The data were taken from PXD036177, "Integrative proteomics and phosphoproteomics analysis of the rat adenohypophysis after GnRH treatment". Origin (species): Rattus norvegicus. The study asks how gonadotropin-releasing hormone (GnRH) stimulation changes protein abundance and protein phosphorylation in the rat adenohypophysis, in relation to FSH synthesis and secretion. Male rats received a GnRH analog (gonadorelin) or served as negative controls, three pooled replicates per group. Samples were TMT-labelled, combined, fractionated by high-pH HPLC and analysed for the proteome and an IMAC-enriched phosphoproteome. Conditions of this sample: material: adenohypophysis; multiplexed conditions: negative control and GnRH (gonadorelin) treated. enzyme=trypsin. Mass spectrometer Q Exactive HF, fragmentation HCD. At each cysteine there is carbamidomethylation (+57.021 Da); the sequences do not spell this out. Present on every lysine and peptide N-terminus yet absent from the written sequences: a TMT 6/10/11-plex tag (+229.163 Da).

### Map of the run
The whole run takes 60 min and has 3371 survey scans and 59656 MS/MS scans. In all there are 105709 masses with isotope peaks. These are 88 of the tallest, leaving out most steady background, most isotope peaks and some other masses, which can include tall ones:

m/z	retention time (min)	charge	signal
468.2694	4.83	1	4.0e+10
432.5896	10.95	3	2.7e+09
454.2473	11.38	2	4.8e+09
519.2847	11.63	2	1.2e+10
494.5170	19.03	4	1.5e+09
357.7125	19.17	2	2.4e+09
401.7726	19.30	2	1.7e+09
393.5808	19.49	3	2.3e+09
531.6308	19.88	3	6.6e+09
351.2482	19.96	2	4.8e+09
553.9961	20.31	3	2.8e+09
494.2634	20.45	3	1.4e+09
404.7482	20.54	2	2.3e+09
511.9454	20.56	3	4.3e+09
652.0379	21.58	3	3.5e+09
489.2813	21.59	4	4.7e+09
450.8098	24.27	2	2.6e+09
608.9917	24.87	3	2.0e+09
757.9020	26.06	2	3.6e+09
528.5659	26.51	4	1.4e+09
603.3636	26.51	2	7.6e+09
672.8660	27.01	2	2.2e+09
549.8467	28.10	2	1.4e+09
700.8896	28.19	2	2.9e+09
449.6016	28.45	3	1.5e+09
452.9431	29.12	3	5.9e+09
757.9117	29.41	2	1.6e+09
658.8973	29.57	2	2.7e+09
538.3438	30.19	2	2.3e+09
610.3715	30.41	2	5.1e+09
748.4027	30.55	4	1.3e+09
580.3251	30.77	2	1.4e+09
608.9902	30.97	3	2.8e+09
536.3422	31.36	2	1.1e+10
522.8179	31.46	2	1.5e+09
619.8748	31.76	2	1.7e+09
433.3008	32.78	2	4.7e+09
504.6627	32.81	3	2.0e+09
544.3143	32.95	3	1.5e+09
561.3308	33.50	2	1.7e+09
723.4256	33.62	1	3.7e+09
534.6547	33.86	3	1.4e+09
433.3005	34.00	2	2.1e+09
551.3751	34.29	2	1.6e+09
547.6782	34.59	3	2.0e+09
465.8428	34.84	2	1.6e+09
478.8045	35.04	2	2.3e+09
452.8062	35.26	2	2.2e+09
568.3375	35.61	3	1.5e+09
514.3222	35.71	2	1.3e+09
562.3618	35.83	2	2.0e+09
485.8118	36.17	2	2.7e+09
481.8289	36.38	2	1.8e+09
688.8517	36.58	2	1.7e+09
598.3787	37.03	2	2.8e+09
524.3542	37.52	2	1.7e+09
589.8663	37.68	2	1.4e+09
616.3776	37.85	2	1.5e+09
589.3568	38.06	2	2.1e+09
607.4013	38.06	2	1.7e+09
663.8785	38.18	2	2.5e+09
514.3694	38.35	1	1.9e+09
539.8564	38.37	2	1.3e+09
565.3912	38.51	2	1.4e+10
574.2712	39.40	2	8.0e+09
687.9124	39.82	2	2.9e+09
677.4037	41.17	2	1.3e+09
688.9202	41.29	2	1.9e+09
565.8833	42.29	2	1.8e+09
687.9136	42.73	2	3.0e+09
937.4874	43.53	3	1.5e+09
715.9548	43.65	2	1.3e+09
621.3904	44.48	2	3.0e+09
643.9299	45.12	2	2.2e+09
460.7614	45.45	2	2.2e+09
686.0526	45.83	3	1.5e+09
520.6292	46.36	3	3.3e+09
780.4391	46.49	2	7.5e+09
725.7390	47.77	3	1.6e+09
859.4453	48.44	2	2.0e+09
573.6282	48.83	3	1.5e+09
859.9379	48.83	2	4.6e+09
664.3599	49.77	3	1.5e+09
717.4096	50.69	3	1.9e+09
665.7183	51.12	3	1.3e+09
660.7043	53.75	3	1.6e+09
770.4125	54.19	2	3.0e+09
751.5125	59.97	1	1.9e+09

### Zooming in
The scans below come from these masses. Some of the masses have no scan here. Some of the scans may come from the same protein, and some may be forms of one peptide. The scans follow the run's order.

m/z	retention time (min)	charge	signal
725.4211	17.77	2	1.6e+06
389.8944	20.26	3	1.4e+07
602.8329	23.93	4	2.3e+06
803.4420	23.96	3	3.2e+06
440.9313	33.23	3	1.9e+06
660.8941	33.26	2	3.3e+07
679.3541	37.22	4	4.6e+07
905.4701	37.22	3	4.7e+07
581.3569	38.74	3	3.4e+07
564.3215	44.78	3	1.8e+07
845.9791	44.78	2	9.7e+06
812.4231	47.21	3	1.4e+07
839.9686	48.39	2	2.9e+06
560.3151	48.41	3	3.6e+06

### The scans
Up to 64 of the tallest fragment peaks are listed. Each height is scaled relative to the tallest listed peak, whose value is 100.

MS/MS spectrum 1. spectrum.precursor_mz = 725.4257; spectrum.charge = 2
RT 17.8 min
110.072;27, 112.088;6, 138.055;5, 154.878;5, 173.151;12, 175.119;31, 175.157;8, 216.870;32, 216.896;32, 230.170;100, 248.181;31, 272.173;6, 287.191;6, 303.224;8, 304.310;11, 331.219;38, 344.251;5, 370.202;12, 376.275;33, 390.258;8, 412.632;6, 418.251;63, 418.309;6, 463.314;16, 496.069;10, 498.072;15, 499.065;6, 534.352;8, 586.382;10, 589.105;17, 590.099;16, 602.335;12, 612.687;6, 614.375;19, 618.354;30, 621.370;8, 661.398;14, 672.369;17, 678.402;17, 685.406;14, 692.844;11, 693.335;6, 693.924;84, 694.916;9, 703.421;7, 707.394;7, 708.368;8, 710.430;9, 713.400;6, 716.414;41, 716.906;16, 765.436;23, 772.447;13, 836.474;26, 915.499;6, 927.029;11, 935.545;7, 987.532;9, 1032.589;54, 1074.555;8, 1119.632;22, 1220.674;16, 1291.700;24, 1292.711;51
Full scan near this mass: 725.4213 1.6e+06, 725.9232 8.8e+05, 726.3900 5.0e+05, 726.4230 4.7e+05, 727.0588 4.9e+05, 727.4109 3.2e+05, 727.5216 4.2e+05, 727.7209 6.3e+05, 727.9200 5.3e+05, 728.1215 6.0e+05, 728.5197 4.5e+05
Likeliest peptide: TSPVASGSASK
Match confidence: highly likely
From: Centrosomal protein 170 (Cep170, A0A0G2K315)
Assignments: 230.170 intact tag; 418.251 b2; 1032.589 y9; 716.414 parent-H2O++; 331.219 b1; 376.275 y1; 836.474 y7; 765.436 y6; 1119.632 y10; 614.375 b4; 678.402 y5; 716.906 parent-NH3++; 463.314 y2; 685.406 b5; 772.447 b6; 586.382 a4; 987.532 b9; 303.224 a1; 534.352 y3; 390.258 a2; 1074.555 b10; 621.370 y4; 935.545 y8

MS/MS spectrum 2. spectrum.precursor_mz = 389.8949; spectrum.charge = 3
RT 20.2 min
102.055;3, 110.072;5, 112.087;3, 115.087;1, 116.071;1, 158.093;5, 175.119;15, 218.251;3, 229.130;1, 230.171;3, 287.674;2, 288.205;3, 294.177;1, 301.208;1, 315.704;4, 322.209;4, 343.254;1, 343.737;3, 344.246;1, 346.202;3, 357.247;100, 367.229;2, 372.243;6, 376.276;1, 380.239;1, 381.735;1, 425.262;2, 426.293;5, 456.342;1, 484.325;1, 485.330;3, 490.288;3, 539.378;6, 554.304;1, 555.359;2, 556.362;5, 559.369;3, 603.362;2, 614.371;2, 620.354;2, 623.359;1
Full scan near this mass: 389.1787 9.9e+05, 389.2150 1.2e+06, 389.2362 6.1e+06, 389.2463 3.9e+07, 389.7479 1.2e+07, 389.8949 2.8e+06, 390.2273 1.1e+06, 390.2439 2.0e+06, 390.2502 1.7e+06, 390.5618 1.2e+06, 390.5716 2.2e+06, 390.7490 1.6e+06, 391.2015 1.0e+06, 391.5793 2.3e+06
Likeliest peptide: AALEEHLR
Match confidence: almost certain
From: Centrosomal protein 170 (Cep170, A0A0G2K315)
Assignments: 175.119 y1; 372.243 b2; 110.072 imm H; 158.093 y1-NH3; 230.171 intact tag; 485.330 b3; 102.055 imm E; 288.205 y2; 112.087 imm R-NH3; 614.371 b4; 425.262 y3; 301.208 b1; 554.304 y4; 344.246 a2

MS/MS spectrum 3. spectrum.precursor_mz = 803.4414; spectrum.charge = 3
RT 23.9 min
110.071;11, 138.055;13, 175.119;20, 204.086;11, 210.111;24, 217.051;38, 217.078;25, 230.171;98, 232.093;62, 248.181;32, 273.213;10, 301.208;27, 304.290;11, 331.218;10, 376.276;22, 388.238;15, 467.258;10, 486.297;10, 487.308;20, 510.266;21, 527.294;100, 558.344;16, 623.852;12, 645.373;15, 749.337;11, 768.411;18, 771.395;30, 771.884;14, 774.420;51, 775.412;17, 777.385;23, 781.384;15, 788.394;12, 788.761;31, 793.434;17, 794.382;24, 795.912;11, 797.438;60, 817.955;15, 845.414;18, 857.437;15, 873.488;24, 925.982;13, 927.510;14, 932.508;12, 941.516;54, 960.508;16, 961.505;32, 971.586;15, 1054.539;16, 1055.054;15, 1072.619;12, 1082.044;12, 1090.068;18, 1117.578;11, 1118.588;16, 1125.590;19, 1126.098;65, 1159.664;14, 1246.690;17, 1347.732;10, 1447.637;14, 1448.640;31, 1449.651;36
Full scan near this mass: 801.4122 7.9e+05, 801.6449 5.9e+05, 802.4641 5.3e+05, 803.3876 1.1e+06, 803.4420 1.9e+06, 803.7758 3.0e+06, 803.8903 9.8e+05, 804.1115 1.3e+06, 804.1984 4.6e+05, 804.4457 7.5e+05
Likeliest peptide: ASVASEVSTTSSTSKPPTGR
Match confidence: almost certain
From: Centrosomal protein 170 (Cep170, A0A0G2K315)
Assignments: 527.294 y5; 230.171 intact tag; 797.438 parent-H2O+++; 941.516 b15++; 774.420 b6; 961.505 y17++; 301.208 b1; 873.488 b7; 510.266 y5-NH3; 175.119 y1; 487.308 b3; 768.411 y13++; 1246.690 y10; 1054.539 y19++; 558.344 b4; 960.508 b8; 388.238 b2; 645.373 b5; 971.586 y7; 817.955 y14++; 1159.664 y9; 925.982 y16++; 932.508 b15-H2O++; 1072.619 y8; 623.852 y10++; 1117.578 b19++; 273.213 a1; 486.297 y7++; 1347.732 y11

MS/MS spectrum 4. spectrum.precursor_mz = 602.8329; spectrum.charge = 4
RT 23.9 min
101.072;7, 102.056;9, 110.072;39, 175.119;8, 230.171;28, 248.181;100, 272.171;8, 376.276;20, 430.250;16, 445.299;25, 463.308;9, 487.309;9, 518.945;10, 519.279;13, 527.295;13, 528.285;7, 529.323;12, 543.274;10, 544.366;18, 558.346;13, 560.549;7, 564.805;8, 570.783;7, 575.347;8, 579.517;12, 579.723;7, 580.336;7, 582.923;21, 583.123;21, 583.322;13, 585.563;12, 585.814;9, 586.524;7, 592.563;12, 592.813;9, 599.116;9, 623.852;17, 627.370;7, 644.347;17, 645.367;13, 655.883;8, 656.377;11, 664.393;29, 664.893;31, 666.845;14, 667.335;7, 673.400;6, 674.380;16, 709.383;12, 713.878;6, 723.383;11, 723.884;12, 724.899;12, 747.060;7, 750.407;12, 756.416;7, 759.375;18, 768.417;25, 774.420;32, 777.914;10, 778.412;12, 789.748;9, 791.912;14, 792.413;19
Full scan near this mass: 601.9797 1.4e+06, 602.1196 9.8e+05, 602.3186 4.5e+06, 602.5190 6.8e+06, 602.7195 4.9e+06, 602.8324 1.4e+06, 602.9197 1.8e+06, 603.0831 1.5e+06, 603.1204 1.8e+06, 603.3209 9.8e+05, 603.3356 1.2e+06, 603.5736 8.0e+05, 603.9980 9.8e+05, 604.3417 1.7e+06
The same neutral mass as scan 3, at another charge and at about the same time. Shared peaks include that scan's b3, b4, b6, y1, y5, y10++ and y13++.
Likeliest peptide: ASVASEVSTTSSTSKPPTGR
Match confidence: almost certain
From: Centrosomal protein 170 (Cep170, A0A0G2K315)
Assignments: 774.420 b6; 230.171 intact tag; 768.417 y13++; 623.852 y10++; 674.380 y11++; 527.295 y5; 558.346 b4; 724.899 y12++; 102.056 imm E; 487.309 b3; 175.119 y1; 627.370 b5-H2O; 756.416 b6-H2O; 580.336 y9++

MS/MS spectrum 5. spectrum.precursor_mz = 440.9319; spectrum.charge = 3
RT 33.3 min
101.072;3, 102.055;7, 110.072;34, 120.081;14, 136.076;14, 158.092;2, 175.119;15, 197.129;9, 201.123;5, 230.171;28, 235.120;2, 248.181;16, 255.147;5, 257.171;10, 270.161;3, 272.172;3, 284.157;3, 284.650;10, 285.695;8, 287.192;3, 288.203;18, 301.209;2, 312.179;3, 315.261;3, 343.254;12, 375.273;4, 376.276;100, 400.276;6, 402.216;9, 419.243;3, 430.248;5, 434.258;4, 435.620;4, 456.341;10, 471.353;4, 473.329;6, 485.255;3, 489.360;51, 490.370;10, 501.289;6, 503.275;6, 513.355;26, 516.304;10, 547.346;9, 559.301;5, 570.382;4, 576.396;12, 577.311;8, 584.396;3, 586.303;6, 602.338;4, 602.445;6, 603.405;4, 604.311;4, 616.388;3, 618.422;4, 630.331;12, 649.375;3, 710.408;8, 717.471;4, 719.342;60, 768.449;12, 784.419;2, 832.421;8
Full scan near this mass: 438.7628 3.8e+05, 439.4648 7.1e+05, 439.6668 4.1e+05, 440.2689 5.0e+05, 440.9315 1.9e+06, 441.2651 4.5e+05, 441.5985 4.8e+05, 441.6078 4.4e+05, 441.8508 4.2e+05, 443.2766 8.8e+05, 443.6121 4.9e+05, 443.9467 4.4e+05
Likeliest peptide: GDTTDLLK
Match confidence: almost certain
From: Centromere/kinetochore protein zw10 homolog (Zw10, Q4V8C2)
Assignments: 376.276 y1; 719.342 b5; 489.360 y2; 230.171 intact tag; 402.216 b2; 832.421 b6; 586.303 b4-H2O; 602.445 y3; 604.311 b4; 717.471 y4; 471.353 y2-H2O; 485.255 b3-H2O; 287.192 b1

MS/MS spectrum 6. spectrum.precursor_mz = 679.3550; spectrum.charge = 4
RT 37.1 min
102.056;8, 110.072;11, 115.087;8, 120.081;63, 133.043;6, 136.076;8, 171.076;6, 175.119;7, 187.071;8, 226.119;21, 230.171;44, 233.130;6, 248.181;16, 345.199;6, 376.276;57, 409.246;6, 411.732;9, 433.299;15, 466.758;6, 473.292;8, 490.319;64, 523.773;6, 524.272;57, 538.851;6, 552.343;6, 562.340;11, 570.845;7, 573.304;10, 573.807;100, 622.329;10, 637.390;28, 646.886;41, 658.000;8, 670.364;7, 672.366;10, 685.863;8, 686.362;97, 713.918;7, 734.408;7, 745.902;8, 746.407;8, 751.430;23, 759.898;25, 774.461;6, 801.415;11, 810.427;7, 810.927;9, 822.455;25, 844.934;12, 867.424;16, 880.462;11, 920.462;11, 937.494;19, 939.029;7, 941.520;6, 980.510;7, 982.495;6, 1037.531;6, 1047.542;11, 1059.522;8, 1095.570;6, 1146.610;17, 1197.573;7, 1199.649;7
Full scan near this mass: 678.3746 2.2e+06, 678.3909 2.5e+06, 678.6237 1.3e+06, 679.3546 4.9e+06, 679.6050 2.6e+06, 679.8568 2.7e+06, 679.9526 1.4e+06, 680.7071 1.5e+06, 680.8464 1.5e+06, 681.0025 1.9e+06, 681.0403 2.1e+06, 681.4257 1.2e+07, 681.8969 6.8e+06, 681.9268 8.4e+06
Likeliest peptide: DKDDDVPQFTSAGENFNK
Match confidence: almost certain
From: Cytosol aminopeptidase (Lap3, Q68FS4)
Assignments: 573.807 b6++; 686.362 b8++; 490.319 y2; 120.081 imm F; 376.276 y1; 524.272 b5++; 230.171 intact tag; 637.390 y3; 759.898 b9++; 751.430 y4; 226.119 int. PQ; 937.494 y6; 1146.610 b6; 844.934 b11-H2O++; 920.462 y6-NH3; 1047.542 b5; 880.462 y5; 801.415 b10-H2O++; 622.329 b7++; 810.927 b10++ isotope; 473.292 y2-NH3; 187.071 int. GE; 102.056 imm E; 734.408 y4-NH3; 810.427 b10++; 345.199 b1; 466.758 b4++; 982.495 b14++; 409.246 b3++; 1095.570 y8

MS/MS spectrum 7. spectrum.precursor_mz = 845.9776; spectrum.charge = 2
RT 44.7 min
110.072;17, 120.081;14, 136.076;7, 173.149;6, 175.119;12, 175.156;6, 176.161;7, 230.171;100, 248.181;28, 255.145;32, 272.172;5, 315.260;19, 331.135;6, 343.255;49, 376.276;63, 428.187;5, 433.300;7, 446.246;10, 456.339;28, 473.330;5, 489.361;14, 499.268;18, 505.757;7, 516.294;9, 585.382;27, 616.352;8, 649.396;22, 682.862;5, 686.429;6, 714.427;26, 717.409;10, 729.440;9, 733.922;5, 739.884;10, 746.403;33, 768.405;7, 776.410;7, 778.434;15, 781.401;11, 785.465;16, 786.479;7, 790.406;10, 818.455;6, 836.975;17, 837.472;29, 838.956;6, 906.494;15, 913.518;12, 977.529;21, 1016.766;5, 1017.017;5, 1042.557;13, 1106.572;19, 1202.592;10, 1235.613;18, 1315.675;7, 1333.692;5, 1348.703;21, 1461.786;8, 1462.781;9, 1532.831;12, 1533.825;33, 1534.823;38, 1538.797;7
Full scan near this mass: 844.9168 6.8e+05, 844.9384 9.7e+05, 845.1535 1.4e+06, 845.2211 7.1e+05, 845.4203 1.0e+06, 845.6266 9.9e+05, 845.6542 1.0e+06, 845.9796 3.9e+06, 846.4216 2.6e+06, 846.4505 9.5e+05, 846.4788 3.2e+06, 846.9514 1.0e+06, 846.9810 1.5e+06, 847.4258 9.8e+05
Likeliest peptide: LLEEAQECLK
Match confidence: almost certain
From: Centromere/kinetochore protein zw10 homolog (Zw10, Q4V8C2)
Assignments: 230.171 intact tag; 376.276 y1; 343.255 b1; 837.472 parent-NH3++; 456.339 b2; 585.382 b3; 714.427 b4; 649.396 y3; 1348.703 y9; 977.529 y6; 1106.572 y7; 315.260 a1; 1235.613 y8; 836.975 parent-H2O++; 785.465 b5; 778.434 y4; 906.494 y5; 489.361 y2; 1042.557 b7; 913.518 b6; 1202.592 b8; 1315.675 b9; 686.429 a4

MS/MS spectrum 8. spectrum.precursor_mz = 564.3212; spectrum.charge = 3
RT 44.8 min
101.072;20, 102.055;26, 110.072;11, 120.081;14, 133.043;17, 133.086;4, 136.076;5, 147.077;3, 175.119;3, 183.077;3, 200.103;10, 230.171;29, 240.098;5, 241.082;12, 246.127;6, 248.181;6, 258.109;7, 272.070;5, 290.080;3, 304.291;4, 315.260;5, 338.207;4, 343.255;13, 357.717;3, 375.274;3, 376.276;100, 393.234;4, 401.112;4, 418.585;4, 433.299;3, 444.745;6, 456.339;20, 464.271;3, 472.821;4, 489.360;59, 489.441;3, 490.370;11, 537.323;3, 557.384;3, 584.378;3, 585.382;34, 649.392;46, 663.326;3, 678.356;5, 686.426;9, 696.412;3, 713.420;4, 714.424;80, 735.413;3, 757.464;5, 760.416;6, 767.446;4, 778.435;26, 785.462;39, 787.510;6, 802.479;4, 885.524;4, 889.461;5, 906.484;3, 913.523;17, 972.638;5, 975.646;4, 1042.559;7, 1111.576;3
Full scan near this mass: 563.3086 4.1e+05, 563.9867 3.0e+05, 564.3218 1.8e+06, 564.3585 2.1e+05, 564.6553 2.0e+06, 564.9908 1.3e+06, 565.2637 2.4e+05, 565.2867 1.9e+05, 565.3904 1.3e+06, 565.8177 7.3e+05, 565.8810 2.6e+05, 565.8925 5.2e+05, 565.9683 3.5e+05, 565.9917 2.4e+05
The same neutral mass as scan 7, in a different charge state and at about the same time. The peaks in common include scan 7's b4, b5, b6, b7, y1, y2, y3 and y4.
Likeliest peptide: LLEEAQECLK
Match confidence: almost certain
From: Centromere/kinetochore protein zw10 homolog (Zw10, Q4V8C2)
Assignments: 376.276 y1; 714.424 b4; 489.360 y2; 649.392 y3; 785.462 b5; 585.382 b3; 230.171 intact tag; 778.435 y4; 102.055 imm E; 101.072 imm Q; 456.339 b2; 133.043 imm C(cam); 913.523 b6; 343.255 b1; 200.103 int. AQ; 686.426 a4; 1042.559 b7; 258.109 int. QE; 444.745 y5-H2O++; 757.464 a5; 315.260 a1; 272.070 int. EC-H2O; 240.098 int. QE-H2O; 889.461 y5-NH3; 885.524 a6; 767.446 b5-H2O; 557.384 a3; 290.080 int. EC; 696.412 b4-H2O

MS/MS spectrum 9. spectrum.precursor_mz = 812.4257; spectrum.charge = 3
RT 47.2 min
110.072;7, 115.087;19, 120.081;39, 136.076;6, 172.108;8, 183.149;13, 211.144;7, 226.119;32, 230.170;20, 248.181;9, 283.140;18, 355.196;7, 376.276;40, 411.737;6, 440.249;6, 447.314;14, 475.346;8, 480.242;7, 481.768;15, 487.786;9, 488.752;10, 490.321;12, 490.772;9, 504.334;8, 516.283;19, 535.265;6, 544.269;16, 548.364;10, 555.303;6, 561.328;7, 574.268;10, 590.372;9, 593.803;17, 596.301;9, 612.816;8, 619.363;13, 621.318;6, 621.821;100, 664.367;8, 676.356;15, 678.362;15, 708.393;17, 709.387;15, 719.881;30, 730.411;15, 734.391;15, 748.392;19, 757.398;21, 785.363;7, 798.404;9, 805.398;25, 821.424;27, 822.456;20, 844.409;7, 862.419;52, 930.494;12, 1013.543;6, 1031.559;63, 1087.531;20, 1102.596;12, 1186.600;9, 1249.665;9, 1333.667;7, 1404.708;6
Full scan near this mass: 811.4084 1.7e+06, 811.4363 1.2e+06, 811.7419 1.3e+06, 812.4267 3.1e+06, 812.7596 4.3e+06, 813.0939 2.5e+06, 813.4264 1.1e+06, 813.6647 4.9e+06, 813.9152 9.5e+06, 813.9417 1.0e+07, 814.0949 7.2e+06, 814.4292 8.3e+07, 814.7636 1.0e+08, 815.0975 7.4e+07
Likeliest peptide: TVMDEGPQVFAPLSDENK
Match confidence: almost certain
From: Centromere/kinetochore protein zw10 homolog (Zw10, Q4V8C2)
Assignments: 1031.559 y7; 862.419 b6; 376.276 y1; 120.081 imm F; 821.424 y5; 805.398 b5; 1087.531 b8; 230.170 intact tag; 516.283 y7++; 283.140 int. GPQ; 676.356 b4; 734.391 y4; 619.363 y3; 490.321 y2; 1102.596 y8; 1186.600 b9; 1249.665 y9; 844.409 b6-H2O; 561.328 b3; 1333.667 b10; 1013.543 y7-H2O; 1404.708 b11

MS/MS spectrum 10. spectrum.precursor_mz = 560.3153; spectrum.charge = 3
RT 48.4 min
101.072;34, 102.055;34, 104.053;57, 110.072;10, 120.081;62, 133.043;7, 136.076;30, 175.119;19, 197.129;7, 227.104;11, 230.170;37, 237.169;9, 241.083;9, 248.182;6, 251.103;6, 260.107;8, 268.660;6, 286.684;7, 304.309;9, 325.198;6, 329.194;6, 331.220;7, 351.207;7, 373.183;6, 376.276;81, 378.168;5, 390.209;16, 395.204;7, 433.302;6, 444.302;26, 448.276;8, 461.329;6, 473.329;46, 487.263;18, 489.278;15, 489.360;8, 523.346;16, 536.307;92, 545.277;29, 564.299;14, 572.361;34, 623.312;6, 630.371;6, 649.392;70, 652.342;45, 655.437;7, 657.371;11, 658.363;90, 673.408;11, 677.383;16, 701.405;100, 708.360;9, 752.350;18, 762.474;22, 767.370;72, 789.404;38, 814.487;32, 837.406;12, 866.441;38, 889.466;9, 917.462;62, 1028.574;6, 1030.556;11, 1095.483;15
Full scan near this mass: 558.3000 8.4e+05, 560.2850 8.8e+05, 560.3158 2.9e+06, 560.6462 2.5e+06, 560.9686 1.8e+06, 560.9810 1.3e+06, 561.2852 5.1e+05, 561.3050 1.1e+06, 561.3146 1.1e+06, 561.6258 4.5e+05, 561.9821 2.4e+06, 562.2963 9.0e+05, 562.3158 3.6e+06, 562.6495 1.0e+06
Likeliest peptide: GEELMQILCK
Match confidence: almost certain
From: CD34 antigen (Predicted) (Cd34, A0A0G2K983)
Assignments: 536.307 y2; 658.363 b4; 376.276 y1; 649.392 y3; 917.462 b6; 104.053 imm M; 789.404 b5; 230.170 intact tag; 102.055 imm E; 101.072 imm Q; 545.277 b3; 762.474 y4; 889.466 a6; 133.043 imm C(cam); 325.198 y3++; 268.660 y2++; 630.371 a4

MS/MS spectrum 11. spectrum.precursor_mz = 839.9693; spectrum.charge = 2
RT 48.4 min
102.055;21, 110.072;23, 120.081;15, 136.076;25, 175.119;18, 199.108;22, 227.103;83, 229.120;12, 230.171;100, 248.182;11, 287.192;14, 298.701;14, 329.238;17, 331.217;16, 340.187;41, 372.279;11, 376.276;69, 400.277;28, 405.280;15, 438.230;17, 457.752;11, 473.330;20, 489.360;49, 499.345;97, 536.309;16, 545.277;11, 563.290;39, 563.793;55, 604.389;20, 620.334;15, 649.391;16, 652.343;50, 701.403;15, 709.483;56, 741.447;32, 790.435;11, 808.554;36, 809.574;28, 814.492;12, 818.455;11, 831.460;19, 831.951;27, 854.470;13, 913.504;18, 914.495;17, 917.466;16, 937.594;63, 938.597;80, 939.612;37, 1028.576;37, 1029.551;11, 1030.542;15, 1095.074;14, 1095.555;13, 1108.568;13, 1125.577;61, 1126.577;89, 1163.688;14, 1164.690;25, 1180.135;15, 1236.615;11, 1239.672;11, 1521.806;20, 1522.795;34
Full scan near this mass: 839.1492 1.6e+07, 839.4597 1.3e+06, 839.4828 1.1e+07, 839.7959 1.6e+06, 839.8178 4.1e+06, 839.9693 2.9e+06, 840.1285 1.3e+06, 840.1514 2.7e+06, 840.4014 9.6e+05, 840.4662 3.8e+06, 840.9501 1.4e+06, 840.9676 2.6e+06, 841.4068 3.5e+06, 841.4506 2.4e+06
Same neutral mass as scan 10, in a different charge state and at about the same time. Shared peaks include scan 10's b3, b6, y1, y2 and y3.
Likeliest peptide: GEELMQILCK
Match confidence: highly likely
From: CD34 antigen (Predicted) (Cd34, A0A0G2K983)
Assignments: 230.171 intact tag; 376.276 y1; 102.055 imm E; 831.460 parent-NH3++; 536.309 y2; 649.391 y3; 917.466 b6; 1030.542 b7; 287.192 b1; 545.277 b3

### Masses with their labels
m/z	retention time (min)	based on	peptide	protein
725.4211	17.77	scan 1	TSPVASGSASK	Cep170
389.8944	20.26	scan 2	AALEEHLR	Cep170
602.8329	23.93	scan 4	ASVASEVSTTSSTSKPPTGR	Cep170
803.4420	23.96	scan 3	ASVASEVSTTSSTSKPPTGR	Cep170
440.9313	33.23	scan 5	GDTTDLLK	Zw10
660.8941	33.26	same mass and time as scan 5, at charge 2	GDTTDLLK	Zw10
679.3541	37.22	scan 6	DKDDDVPQFTSAGENFNK	Lap3
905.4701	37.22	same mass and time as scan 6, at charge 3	DKDDDVPQFTSAGENFNK	Lap3
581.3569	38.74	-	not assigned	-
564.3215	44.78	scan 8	LLEEAQECLK	Zw10
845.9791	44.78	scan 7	LLEEAQECLK	Zw10
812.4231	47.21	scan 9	TVMDEGPQVFAPLSDENK	Zw10
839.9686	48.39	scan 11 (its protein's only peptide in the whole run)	GEELMQILCK	Cd34 (rests on one peptide)
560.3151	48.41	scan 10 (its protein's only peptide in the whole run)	GEELMQILCK	Cd34 (rests on one peptide)

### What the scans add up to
- Scans 1, 2, 3 and 4: 3 peptides of Centrosomal protein 170 (Cep170, A0A0G2K315). These scans cover residues 393-400, 1130-1140 and 1174-1193 of its 1650 residues.
- Scans 5, 7, 8 and 9: 3 peptides of Centromere/kinetochore protein zw10 homolog (Zw10, Q4V8C2). These scans cover residues 137-146, 382-389 and 686-703 of its 777 residues.